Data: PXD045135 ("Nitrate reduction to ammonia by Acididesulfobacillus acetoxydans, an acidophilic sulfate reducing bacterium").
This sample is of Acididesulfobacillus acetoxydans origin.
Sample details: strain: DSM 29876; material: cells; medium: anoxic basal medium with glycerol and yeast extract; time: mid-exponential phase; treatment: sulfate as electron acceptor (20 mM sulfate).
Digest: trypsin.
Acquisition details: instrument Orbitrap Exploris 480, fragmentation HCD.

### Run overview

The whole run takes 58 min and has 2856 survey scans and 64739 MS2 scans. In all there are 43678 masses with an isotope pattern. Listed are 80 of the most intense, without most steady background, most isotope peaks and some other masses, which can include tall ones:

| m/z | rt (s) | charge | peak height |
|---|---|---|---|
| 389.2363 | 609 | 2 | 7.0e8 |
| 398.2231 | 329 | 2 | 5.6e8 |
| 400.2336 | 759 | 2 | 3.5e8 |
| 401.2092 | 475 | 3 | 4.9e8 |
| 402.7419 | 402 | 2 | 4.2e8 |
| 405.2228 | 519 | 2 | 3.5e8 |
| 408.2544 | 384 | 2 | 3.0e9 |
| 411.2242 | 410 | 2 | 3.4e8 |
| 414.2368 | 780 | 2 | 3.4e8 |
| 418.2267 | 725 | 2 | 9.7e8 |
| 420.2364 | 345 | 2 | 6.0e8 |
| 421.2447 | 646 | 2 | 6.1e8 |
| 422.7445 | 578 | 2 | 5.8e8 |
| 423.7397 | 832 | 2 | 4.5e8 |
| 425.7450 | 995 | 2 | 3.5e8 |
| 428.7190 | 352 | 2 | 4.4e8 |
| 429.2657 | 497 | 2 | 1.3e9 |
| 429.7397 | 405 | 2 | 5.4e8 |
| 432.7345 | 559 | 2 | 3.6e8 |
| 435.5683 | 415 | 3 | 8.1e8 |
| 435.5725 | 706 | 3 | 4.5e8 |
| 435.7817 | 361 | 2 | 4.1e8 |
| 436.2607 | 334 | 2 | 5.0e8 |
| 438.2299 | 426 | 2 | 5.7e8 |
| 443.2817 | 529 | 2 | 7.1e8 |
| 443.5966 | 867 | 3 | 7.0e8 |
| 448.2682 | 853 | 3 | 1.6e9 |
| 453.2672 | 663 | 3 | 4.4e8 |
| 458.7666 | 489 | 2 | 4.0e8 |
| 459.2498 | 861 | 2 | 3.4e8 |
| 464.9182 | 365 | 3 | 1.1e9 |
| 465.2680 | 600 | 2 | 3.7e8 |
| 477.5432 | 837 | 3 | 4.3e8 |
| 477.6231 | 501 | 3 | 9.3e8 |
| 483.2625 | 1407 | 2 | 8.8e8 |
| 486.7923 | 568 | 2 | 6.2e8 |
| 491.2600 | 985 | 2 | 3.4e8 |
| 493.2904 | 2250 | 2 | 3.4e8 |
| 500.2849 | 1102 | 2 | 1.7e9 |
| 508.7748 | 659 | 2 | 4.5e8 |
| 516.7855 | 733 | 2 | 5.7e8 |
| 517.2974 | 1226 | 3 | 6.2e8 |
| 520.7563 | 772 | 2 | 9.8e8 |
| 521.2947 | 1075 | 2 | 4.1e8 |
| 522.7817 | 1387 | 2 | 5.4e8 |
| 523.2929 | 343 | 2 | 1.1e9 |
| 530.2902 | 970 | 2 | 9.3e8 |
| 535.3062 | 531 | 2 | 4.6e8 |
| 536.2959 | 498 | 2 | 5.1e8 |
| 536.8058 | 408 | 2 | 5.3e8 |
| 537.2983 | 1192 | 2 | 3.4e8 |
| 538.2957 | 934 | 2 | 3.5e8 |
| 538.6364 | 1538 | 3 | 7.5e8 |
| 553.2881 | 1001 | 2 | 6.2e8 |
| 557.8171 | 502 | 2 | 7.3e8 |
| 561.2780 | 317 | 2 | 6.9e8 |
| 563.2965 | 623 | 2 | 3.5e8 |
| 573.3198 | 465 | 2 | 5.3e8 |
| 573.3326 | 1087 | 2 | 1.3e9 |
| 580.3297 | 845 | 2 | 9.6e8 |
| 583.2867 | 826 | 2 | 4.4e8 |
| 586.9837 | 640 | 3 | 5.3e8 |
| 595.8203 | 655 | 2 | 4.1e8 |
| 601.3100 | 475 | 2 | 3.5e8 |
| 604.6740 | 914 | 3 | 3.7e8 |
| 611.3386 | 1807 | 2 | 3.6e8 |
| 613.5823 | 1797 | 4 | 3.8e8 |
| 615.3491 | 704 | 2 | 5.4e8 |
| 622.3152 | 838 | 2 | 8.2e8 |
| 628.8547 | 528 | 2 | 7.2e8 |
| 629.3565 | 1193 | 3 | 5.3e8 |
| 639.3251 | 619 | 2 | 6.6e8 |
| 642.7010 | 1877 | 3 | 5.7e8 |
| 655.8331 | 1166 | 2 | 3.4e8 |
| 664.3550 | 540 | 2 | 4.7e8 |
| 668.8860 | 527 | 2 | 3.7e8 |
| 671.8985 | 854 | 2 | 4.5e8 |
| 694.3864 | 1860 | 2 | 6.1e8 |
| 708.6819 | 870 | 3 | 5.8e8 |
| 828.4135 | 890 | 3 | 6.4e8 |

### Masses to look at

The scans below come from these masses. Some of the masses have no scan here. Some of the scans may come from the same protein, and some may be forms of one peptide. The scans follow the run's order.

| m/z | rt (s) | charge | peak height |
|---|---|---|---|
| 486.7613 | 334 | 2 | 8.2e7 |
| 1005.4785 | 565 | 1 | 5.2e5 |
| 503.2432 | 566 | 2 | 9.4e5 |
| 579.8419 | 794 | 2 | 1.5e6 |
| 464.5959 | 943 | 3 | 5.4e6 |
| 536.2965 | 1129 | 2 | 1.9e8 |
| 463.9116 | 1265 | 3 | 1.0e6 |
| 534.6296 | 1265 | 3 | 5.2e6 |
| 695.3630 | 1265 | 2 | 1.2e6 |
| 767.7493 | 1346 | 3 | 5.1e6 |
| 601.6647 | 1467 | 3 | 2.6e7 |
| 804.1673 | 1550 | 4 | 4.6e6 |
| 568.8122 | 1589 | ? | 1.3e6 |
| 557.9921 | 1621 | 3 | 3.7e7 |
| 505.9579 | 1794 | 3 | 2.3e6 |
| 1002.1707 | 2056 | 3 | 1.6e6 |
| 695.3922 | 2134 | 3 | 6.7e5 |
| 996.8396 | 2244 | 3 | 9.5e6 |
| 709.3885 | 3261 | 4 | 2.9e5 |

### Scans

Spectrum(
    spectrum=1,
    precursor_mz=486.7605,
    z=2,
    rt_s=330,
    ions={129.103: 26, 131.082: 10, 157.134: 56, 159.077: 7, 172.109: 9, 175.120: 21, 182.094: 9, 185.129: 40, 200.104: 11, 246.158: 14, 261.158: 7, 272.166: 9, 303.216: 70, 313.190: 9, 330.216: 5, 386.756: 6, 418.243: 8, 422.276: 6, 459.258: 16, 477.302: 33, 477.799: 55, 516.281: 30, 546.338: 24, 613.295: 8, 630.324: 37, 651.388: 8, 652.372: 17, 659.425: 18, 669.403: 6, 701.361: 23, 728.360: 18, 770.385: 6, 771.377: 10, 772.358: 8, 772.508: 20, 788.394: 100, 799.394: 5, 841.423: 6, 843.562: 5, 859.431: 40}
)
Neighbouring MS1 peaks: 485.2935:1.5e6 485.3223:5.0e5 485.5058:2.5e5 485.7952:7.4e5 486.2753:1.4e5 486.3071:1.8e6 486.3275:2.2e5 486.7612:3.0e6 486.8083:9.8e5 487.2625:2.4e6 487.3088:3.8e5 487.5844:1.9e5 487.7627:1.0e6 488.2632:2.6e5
Suggested sequence: LASANGPTGGK [0.99]
From: CoB--CoM heterodisulfide reductase iron-sulfur subunit A 2 (DEACI_0456, A0A8S0XUX4)
Marked peaks:
129.103: y1-H2O
131.082: internal AS-CO
157.134: a2
159.077: internal AS
185.129: b2
261.158: y3
459.258: y5
516.281: y6
613.295: y7-NH3
630.324: y7
701.361: y8
770.385: y9-H2O
788.394: y9
841.423: y10-H2O
859.431: y10
Probable second peptide in the scan: QALIKDKR (2+), giving y1 175.120, b2 200.104, y2 303.216, b3 313.190, y3 418.243, y4 546.338, y5 659.425, y6 772.508

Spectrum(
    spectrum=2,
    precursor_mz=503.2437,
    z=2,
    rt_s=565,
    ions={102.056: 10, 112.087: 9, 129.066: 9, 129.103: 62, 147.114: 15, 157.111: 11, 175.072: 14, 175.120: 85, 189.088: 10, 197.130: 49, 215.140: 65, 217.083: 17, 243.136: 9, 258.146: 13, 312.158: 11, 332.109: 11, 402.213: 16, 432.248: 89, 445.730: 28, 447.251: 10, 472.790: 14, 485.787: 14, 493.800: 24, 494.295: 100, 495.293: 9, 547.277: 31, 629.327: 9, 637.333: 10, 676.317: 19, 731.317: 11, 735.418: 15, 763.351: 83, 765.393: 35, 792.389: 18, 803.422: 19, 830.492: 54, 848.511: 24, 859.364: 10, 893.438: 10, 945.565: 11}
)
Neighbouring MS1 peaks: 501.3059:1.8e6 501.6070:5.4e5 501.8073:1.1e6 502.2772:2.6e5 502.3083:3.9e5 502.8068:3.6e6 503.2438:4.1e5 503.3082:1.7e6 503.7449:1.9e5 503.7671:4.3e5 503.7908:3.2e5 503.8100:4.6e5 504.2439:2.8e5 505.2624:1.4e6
Suggested sequence: EISEDPSTK [0.99]
From: CoB--CoM heterodisulfide reductase iron-sulfur subunit A 2 (DEACI_0456, A0A8S0XUX4)
Marked peaks:
102.056: a1
129.103: y1-H2O
147.114: y1
215.140: a2
243.136: b2
312.158: b3-H2O
332.109: internal SED
432.248: y4
547.277: y5
676.317: y6
763.351: y7
859.364: b8

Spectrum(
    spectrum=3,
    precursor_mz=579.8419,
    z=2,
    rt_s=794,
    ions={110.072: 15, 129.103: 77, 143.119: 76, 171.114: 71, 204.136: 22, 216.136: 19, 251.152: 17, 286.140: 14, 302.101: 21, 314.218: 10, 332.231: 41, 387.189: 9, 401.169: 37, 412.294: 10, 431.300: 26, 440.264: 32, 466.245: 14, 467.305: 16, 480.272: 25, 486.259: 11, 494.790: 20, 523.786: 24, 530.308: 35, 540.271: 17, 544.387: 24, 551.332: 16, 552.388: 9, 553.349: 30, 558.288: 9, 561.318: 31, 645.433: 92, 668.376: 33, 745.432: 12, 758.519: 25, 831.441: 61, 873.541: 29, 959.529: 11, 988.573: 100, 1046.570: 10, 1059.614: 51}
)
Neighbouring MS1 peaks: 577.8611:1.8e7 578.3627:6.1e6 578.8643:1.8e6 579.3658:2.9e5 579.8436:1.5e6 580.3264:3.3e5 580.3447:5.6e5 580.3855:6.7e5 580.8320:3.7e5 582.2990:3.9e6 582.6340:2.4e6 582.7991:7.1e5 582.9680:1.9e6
Suggested sequence: VADDITLVKGK [0.99]
From: CoB--CoM heterodisulfide reductase iron-sulfur subunit A 2 (DEACI_0456, A0A8S0XUX4)
Marked peaks:
129.103: y1-H2O
143.119: a2
171.114: b2
204.136: y2
286.140: b3
302.101: internal ADD
314.218: y6-H2O^2
332.231: y3
401.169: b4
431.300: y4
494.790: y9^2
530.308: y10^2
544.387: y5
645.433: y6
758.519: y7
873.541: y8
988.573: y9
1059.614: y10
Probable second peptide in the scan: ISKYDLPAPR (2+), giving y4 440.264, y5 553.349, y6 668.376, y7 831.441, y9 1046.570

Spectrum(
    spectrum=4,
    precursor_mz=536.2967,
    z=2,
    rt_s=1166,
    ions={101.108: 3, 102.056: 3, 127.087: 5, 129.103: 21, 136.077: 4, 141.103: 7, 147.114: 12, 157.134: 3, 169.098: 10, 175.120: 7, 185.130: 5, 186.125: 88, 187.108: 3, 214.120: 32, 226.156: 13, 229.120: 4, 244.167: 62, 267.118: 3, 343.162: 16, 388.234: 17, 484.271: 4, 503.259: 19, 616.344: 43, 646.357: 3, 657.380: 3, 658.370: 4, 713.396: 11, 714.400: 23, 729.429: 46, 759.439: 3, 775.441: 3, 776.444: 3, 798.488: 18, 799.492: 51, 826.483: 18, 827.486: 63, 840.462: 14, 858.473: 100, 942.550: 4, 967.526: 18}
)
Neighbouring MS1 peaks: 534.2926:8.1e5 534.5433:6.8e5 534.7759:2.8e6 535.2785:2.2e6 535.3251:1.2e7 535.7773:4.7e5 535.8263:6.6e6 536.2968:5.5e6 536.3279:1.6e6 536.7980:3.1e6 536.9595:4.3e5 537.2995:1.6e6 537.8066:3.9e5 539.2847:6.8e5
Suggested sequence: NVEIIDNVR [0.99]
From: 4Fe-4S ferredoxin-type, iron-sulphur binding domain protein (DEACI_0458, A0A8S0W6G6)
Marked peaks:
102.056: immonium E
175.120: y1
186.125: a2
214.120: b2
229.120: internal VE
343.162: b3
388.234: y3
503.259: y4
616.344: y5
729.429: y6
840.462: y7-H2O
858.473: y7

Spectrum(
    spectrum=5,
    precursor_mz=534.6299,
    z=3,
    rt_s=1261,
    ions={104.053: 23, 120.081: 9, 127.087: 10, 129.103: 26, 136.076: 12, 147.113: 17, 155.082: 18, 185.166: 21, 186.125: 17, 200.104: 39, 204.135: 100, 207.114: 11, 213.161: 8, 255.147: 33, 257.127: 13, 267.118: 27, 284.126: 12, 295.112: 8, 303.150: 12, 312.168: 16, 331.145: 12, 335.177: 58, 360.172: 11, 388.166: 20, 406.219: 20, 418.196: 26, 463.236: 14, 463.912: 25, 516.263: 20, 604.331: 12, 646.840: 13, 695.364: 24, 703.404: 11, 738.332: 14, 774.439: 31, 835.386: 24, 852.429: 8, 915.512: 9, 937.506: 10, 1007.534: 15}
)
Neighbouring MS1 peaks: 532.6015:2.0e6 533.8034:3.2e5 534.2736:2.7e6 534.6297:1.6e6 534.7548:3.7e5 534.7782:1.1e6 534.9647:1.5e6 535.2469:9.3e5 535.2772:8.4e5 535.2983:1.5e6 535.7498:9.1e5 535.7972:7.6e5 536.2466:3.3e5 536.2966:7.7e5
Suggested sequence: LVPGEVSENFNIRK [0.90]
From: 4Fe-4S ferredoxin-type, iron-sulphur binding domain protein (DEACI_0458, A0A8S0W6G6)
Marked peaks:
120.081: immonium F
129.103: y1-H2O
147.113: y1
185.166: a2
213.161: b2
463.912: y12^3
646.840: y11^2
695.364: y12^2
1007.534: y8
Probable second peptide in the scan: MYAVIETGGK (2+), giving y2 204.135, b2 295.112, y6 604.331, y7 703.404, y8 774.439, y9 937.506

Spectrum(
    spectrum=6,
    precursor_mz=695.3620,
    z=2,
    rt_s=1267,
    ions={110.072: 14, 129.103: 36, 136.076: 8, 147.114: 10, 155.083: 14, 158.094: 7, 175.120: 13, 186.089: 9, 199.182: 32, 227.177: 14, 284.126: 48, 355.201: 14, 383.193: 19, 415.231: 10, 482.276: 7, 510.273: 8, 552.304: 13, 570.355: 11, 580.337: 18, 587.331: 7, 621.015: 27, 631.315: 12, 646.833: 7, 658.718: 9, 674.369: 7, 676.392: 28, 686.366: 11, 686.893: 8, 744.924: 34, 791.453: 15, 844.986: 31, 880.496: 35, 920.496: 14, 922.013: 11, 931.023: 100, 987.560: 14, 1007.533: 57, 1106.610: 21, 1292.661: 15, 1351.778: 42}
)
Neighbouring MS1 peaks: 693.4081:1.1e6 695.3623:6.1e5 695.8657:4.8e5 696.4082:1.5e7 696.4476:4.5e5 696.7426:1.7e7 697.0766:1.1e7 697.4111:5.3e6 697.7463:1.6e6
Against scan 5, this peptide measures about 212.16 Da lighter. The two peak together, so the shorter may have broken off the longer in the ion source. Shared peaks include scan 5's y1, y8 and y11^2.
Suggested sequence: PGEVSENFNIRK [0.99]
From: 4Fe-4S ferredoxin-type, iron-sulphur binding domain protein (DEACI_0458, A0A8S0W6G6)
Marked peaks:
129.103: y1-H2O
147.114: y1
155.083: b2
284.126: b3
355.201: a4
383.193: b4
646.833: y11^2
686.366: parent-H2O^2
791.453: y6
920.496: y7
1007.533: y8
1106.610: y9
1292.661: y11

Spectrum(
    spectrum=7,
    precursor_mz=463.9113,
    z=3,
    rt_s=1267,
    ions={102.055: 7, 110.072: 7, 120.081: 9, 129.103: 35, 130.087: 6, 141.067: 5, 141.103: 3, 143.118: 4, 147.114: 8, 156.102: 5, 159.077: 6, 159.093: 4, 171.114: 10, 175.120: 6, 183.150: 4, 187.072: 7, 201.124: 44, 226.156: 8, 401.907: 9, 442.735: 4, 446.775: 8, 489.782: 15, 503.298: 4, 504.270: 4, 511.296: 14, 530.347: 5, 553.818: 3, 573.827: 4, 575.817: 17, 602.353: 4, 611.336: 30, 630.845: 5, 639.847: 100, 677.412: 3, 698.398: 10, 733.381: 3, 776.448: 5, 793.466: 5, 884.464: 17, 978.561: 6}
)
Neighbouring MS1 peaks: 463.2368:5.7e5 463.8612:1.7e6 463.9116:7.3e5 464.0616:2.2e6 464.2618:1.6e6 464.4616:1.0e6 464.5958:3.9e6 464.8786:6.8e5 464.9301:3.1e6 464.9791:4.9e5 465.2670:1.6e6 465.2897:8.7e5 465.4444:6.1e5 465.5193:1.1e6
Suggested sequence: PGEVSENFNIRK [0.75]
From: 4Fe-4S ferredoxin-type, iron-sulphur binding domain protein (DEACI_0458, A0A8S0W6G6), if the peptide is right
Marked peaks:
102.055: immonium E
120.081: immonium F
129.103: y1-H2O
130.087: y1-NH3
147.114: y1
504.270: y8^2
530.347: y4
677.412: y5

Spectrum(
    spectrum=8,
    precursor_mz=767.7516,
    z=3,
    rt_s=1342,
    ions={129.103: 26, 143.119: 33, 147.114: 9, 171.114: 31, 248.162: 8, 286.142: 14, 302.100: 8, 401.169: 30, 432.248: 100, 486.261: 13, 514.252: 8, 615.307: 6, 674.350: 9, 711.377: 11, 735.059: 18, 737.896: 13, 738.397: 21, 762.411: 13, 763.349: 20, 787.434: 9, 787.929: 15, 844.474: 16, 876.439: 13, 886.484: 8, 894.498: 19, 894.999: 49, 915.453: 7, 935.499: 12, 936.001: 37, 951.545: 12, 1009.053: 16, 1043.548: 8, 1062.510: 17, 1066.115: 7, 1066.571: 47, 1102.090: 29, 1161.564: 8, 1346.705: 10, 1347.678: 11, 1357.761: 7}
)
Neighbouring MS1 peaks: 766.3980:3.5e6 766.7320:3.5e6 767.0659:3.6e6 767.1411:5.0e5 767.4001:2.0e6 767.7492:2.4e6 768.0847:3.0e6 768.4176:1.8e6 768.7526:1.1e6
Against scan 3, this peptide measures about 1142.56 Da heavier. Recurring here: scan 3's b2, b3 and b4.
Suggested sequence: VADDITLVKGKVGEISEDPSTK [0.99]
From: CoB--CoM heterodisulfide reductase iron-sulfur subunit A 2 (DEACI_0456, A0A8S0XUX4)
Marked peaks:
129.103: y1-H2O
143.119: a2
147.114: y1
171.114: b2
248.162: y2
286.142: b3
302.100: internal ADD
401.169: b4
432.248: y4
486.261: a5
514.252: b5
615.307: b6
737.896: y14^2
738.397: y14^2 13C
763.349: y7
787.434: y15^2
787.929: y15^2 13C
876.439: y8
894.498: y17^2
935.499: b18^2
1062.510: y10
1161.564: y11

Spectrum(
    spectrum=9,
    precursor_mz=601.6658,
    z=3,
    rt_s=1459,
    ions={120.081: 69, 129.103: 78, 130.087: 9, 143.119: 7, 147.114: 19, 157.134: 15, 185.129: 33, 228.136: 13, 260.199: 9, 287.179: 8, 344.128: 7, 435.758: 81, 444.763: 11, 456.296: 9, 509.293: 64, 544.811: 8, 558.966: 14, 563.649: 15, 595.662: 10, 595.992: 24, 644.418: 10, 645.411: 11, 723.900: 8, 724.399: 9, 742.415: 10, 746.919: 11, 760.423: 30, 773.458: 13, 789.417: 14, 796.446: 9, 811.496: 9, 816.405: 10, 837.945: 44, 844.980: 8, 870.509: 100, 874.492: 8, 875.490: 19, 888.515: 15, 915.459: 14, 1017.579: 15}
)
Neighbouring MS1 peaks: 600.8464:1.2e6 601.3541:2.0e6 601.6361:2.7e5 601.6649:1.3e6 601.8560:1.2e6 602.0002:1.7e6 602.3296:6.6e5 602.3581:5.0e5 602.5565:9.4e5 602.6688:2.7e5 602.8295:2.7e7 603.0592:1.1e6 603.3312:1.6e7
Suggested sequence: KPMDVASSVKDATAAALK [0.90]
From: CoB--CoM heterodisulfide reductase iron-sulfur subunit A 2 (DEACI_0456, A0A8S0XUX4)
Marked peaks:
129.103: y1-H2O
130.087: y1-NH3
147.114: y1
157.134: internal AL-CO
185.129: internal AL
260.199: y2
344.128: internal PMD
435.758: y9-H2O^2
444.763: y9^2
558.966: y17^3
595.662: parent-H2O^3
595.992: parent-NH3^3
723.900: y15^2
724.399: y15^2 13C
742.415: y8-H2O
760.423: y8
789.417: y16^2
816.405: b8
837.945: y17^2
870.509: y9-H2O
888.515: y9
915.459: b9

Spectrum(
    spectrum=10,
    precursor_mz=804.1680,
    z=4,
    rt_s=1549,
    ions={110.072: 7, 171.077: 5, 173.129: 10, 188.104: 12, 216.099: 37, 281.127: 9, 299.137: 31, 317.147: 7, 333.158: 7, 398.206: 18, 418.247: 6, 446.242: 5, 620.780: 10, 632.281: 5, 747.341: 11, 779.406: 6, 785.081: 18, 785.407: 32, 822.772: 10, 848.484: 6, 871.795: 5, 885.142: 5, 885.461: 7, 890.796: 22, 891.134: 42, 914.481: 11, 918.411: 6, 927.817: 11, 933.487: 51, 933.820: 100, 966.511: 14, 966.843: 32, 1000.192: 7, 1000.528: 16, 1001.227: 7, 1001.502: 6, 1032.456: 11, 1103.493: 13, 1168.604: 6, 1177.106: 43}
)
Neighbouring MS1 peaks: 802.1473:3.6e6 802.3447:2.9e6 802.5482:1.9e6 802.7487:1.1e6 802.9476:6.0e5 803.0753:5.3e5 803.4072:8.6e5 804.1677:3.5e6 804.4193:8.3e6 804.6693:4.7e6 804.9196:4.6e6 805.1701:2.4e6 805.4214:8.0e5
Suggested sequence: NTTVGAGFLPAHLRPIAGSLHANGNPW(ox)SGER [0.35]
From: 4Fe-4S ferredoxin-type, iron-sulphur binding domain protein (DEACI_0458, A0A8S0W6G6), if the peptide is right
Marked peaks:
110.072: immonium H
188.104: a2
216.099: b2
299.137: b3-H2O
317.147: b3
333.158: internal GAGF
398.206: b4-H2O
620.780: y11^2
632.281: y5-H2O
747.341: y6
785.081: b24^3
822.772: y23^3
871.795: y24^3
890.796: y25^3
891.134: y25^3 13C
914.481: y26^3
918.411: y8
933.487: y27^3
933.820: y27^3 13C
966.511: y28^3
966.843: y28^3 13C
1000.192: y29^3
1000.528: y29^3 13C
1032.456: y9
1103.493: y10
1177.106: y22^2

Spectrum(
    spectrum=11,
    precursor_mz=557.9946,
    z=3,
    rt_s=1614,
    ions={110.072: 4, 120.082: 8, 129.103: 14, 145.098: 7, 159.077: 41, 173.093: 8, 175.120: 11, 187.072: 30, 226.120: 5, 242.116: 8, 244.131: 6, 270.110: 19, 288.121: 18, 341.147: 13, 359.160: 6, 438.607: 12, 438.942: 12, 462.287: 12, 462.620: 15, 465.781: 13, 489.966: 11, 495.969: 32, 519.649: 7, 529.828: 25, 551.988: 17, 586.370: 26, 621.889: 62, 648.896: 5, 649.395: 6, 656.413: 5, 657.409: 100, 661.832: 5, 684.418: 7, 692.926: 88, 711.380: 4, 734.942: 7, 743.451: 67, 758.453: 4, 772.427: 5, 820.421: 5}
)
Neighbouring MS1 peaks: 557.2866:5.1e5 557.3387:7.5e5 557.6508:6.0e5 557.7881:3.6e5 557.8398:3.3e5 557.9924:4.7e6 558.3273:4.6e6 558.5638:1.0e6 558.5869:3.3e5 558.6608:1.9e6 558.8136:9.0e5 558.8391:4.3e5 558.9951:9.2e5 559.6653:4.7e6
Suggested sequence: DATAAALKAIQSTVRR [0.99]
From: CoB--CoM heterodisulfide reductase iron-sulfur subunit A 2 (DEACI_0456, A0A8S0XUX4)
Marked peaks:
145.098: internal AT-CO
159.077: a2
173.093: internal AT
175.120: y1
187.072: b2
226.120: internal ATA-H2O
244.131: internal ATA
270.110: b3-H2O
288.121: b3
341.147: b4-H2O
359.160: b4
462.287: y13^3
462.620: y13^3 13C
465.781: y8^2
495.969: y14^3
519.649: y15^3
529.828: y9^2
551.988: parent-H2O^3
586.370: y10^2
621.889: y11^2
648.896: y12-NH3^2
649.395: y12-NH3^2 13C
657.409: y12^2
684.418: y13-NH3^2
692.926: y13^2
734.942: y14-NH3^2
743.451: y14^2

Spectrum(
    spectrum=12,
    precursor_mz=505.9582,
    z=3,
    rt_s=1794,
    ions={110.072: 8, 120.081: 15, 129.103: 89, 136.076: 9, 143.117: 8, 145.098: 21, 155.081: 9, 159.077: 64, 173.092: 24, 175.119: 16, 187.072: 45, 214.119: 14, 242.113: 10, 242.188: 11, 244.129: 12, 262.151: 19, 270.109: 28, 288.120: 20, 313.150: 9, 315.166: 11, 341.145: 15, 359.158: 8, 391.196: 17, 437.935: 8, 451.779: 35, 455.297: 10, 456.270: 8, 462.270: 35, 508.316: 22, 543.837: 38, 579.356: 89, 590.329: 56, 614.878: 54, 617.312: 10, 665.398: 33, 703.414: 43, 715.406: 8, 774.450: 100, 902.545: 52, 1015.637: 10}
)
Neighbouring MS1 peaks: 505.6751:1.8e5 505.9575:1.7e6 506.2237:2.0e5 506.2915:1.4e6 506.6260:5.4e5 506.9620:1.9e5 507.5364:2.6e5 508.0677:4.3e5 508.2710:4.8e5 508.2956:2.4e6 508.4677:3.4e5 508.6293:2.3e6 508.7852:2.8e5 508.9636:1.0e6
Against scan 11, the neutral mass is about 156.11 Da lighter. The peaks in common include scan 11's b2, b3, b4 and y1. Moved by the same mass, divided by the ion's charge: that scan's y9^2 to 451.779 (y8^2 here), y10^2 to 508.316 (y9^2 here), y11^2 to 543.837 (y10^2 here), y12^2 to 579.356 (y11^2 here), y13^2 to 614.878 (y12^2 here).
Suggested sequence: DATAAALKAIQSTVR [0.99]
From: CoB--CoM heterodisulfide reductase iron-sulfur subunit A 2 (DEACI_0456, A0A8S0XUX4)
Marked peaks:
145.098: internal AT-CO
155.081: internal AT-H2O
159.077: a2
173.092: internal AT
175.119: y1
187.072: b2
214.119: internal AAA
242.188: internal LK
244.129: internal ATA
270.109: b3-H2O
288.120: b3
315.166: internal ATAA
341.145: b4-H2O
359.158: b4
451.779: y8^2
462.270: y4
508.316: y9^2
543.837: y10^2
579.356: y11^2
590.329: y5
614.878: y12^2
665.398: y13^2
703.414: y6
774.450: y7
902.545: y8
1015.637: y9

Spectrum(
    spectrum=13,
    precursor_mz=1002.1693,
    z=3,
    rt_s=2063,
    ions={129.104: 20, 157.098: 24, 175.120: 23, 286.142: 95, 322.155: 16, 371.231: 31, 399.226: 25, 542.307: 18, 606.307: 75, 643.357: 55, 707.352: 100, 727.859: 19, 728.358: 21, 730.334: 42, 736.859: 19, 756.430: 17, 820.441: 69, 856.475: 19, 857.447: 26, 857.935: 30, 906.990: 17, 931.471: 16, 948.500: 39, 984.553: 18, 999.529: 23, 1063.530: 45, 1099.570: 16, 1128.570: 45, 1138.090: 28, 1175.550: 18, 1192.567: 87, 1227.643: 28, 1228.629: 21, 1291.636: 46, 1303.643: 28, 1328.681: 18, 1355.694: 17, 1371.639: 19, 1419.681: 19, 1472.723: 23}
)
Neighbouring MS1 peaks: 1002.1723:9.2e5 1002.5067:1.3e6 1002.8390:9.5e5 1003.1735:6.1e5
Suggested sequence: VGEISEDPSTKDLTLQVEDQLTGNIM(ox)R [0.99]
From: CoB--CoM heterodisulfide reductase iron-sulfur subunit A 2 (DEACI_0456, A0A8S0XUX4)
Marked peaks:
129.104: a2
157.098: b2
175.120: y1
286.142: b3
322.155: y2
371.231: a4
399.226: b4
542.307: y5-CH4SO
606.307: y5
643.357: y6-CH4SO
707.352: y6
727.859: b14-H2O^2
728.358: b14-NH3^2
730.334: b7
736.859: b14^2
820.441: y7
857.447: b16^2
931.471: y16^2
948.500: y8
999.529: y9-CH4SO
1063.530: y9
1128.570: y10-CH4SO
1138.090: y20^2
1175.550: y10-NH3
1192.567: y10
1227.643: y11-CH4SO
1228.629: b23^2
1291.636: y11
1303.643: y23^2
1355.694: y12-CH4SO
1419.681: y12
1472.723: b14

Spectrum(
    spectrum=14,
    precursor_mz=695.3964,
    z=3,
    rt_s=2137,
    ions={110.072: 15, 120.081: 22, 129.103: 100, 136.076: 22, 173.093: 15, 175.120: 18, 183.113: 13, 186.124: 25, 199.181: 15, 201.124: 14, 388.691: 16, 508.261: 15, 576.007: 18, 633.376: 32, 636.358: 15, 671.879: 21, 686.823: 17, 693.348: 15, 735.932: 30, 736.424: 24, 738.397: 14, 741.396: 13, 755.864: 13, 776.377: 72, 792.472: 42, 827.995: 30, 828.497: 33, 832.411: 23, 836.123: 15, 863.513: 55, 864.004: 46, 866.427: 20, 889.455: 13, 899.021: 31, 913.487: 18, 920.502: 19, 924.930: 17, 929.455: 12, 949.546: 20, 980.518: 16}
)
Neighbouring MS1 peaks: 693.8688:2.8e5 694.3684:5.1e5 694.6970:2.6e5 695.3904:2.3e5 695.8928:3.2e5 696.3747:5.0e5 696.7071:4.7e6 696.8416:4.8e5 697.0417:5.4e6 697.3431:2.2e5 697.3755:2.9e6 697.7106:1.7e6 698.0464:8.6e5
Against scan 11, this peptide measures about 412.21 Da heavier. Moved by the same mass, divided by the ion's charge: scan 11's y8^2 to 671.879 (y12^2 here), y9^2 to 735.932 (y13^2 here), y10^2 to 792.472 (y14^2 here), y11^2 to 827.995 (y15^2 here), y12^2 to 863.513 (y16^2 here).
Suggested sequence: DATAAALKAIQSTVRRQLNG [0.90]
From: CoB--CoM heterodisulfide reductase iron-sulfur subunit A 2 (DEACI_0456, A0A8S0XUX4)
Marked peaks:
636.358: y11^2
671.879: y12^2
735.932: y13^2
792.472: y14^2
827.995: y15^2
828.497: y15^2 13C
863.513: y16^2
899.021: y17^2
949.546: y18^2

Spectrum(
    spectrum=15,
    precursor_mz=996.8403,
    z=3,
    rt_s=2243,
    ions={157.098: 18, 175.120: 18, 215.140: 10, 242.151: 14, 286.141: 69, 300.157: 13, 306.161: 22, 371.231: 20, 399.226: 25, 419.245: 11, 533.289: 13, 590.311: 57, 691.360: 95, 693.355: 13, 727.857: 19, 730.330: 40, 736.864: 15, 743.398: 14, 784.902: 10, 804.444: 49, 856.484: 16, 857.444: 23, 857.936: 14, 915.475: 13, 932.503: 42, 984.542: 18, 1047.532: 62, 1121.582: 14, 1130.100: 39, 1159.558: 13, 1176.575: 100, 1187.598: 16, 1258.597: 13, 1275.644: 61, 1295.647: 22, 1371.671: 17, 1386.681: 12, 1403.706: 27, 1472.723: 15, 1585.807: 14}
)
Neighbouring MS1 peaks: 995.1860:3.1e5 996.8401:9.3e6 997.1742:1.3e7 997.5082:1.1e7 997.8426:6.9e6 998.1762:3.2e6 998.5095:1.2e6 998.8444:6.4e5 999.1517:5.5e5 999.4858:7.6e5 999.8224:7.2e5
Against scan 13, the neutral mass is about 15.99 Da lighter. Recurring here: scan 13's b2, b3, b4, b7, b14, b14^2 and y1. Shifted by that mass: that scan's y2 to 306.161, y5 to 590.311, y6 to 691.360, y7 to 804.444, y8 to 932.503.
Suggested sequence: VGEISEDPSTKDLTLQVEDQLTGNIMR [0.99]
From: CoB--CoM heterodisulfide reductase iron-sulfur subunit A 2 (DEACI_0456, A0A8S0XUX4)
Marked peaks:
157.098: b2
175.120: y1
215.140: internal LT
242.151: internal LQ
286.141: b3
300.157: internal GEI
306.161: y2
371.231: a4
399.226: b4
419.245: y3
533.289: y4
590.311: y5
691.360: y6
693.355: y12-H2O^2
727.857: b14-H2O^2
730.330: b7
736.864: b14^2
804.444: y7
915.475: y8-NH3
932.503: y8
1047.532: y9
1121.582: y20-NH3^2
1130.100: y20^2
1159.558: y10-NH3
1176.575: y10
1187.598: y21^2
1258.597: b12
1275.644: y11
1295.647: y23^2
1371.671: b13
1386.681: y12-NH3
1403.706: y12
1472.723: b14
1585.807: b15

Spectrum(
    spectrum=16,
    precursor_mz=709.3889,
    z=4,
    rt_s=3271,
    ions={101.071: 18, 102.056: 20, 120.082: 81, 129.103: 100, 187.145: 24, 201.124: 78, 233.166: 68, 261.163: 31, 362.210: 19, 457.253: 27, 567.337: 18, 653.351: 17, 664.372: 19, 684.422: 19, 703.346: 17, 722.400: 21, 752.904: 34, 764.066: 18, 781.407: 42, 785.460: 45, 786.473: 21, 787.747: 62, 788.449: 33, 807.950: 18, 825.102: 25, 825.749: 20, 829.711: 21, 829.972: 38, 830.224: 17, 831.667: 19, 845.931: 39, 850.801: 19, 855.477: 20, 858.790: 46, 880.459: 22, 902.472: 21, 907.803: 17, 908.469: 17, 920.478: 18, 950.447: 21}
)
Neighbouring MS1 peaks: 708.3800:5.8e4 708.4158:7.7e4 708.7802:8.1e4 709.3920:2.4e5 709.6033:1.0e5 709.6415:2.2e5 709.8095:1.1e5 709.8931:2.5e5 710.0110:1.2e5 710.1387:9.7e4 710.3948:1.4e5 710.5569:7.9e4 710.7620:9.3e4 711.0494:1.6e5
Suggested sequence: IFTLAEVEKIEGAEGDFTVTVKANPR [0.90]
From: CoB--CoM heterodisulfide reductase iron-sulfur subunit A 2 (DEACI_0456, A0A8S0XUX4)
Marked peaks:
102.056: immonium E
120.082: immonium F
201.124: internal TV
233.166: a2
261.163: b2
362.210: b3
457.253: y4
684.422: y6
752.904: y14^2
781.407: y15^2
785.460: y7
825.102: y23^3
845.931: y16^2
858.790: y24^3
902.472: y17^2
907.803: y25^3

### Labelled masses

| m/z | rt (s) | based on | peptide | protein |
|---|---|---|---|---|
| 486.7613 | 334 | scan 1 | LASANGPTGGK | CoB--CoM heterodisulfide reductase iron-sulfur subunit A 2 (A0A8S0XUX4) |
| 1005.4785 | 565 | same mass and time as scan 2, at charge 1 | EISEDPSTK | CoB--CoM heterodisulfide reductase iron-sulfur subunit A 2 (A0A8S0XUX4) |
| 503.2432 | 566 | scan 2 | EISEDPSTK | CoB--CoM heterodisulfide reductase iron-sulfur subunit A 2 (A0A8S0XUX4) |
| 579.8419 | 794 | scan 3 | VADDITLVKGK | CoB--CoM heterodisulfide reductase iron-sulfur subunit A 2 (A0A8S0XUX4) |
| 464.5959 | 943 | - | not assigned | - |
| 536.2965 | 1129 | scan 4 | NVEIIDNVR | 4Fe-4S ferredoxin-type, iron-sulphur binding domain protein (A0A8S0W6G6) |
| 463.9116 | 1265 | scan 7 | PGEVSENFNIRK (uncertain) | 4Fe-4S ferredoxin-type, iron-sulphur binding domain protein (A0A8S0W6G6), if the peptide is right |
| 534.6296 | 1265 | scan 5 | LVPGEVSENFNIRK | 4Fe-4S ferredoxin-type, iron-sulphur binding domain protein (A0A8S0W6G6) |
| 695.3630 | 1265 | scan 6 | PGEVSENFNIRK | 4Fe-4S ferredoxin-type, iron-sulphur binding domain protein (A0A8S0W6G6) |
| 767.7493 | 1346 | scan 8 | VADDITLVKGKVGEISEDPSTK | CoB--CoM heterodisulfide reductase iron-sulfur subunit A 2 (A0A8S0XUX4) |
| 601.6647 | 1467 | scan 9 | KPMDVASSVKDATAAALK | CoB--CoM heterodisulfide reductase iron-sulfur subunit A 2 (A0A8S0XUX4) |
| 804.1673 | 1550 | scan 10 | NTTVGAGFLPAHLRPIAGSLHANGNPW(ox)SGER (only a guess) | 4Fe-4S ferredoxin-type, iron-sulphur binding domain protein (A0A8S0W6G6), if the peptide is right |
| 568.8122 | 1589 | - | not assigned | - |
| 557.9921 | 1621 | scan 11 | DATAAALKAIQSTVRR | CoB--CoM heterodisulfide reductase iron-sulfur subunit A 2 (A0A8S0XUX4) |
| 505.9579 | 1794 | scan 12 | DATAAALKAIQSTVR | CoB--CoM heterodisulfide reductase iron-sulfur subunit A 2 (A0A8S0XUX4) |
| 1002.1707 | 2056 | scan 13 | VGEISEDPSTKDLTLQVEDQLTGNIM(ox)R | CoB--CoM heterodisulfide reductase iron-sulfur subunit A 2 (A0A8S0XUX4) |
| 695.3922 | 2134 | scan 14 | DATAAALKAIQSTVRRQLNG | CoB--CoM heterodisulfide reductase iron-sulfur subunit A 2 (A0A8S0XUX4) |
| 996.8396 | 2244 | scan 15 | VGEISEDPSTKDLTLQVEDQLTGNIMR | CoB--CoM heterodisulfide reductase iron-sulfur subunit A 2 (A0A8S0XUX4) |
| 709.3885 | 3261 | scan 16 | IFTLAEVEKIEGAEGDFTVTVKANPR | CoB--CoM heterodisulfide reductase iron-sulfur subunit A 2 (A0A8S0XUX4) |

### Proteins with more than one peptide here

- Scans 1, 2, 3, 8, 9, 11, 12, 13, 14, 15 and 16: 10 peptides of CoB--CoM heterodisulfide reductase iron-sulfur subunit A 2 (DEACI_0456, A0A8S0XUX4). These scans cover residues 74-99, 219-229, 303-340 and 390-419 of its 419 residues.
- Scans 4, 5 and 6: 3 peptides of 4Fe-4S ferredoxin-type, iron-sulphur binding domain protein (DEACI_0458, A0A8S0W6G6). These scans cover residues 40-53 and 87-95 of its 390 residues. Scans 7 and 10 may belong here too.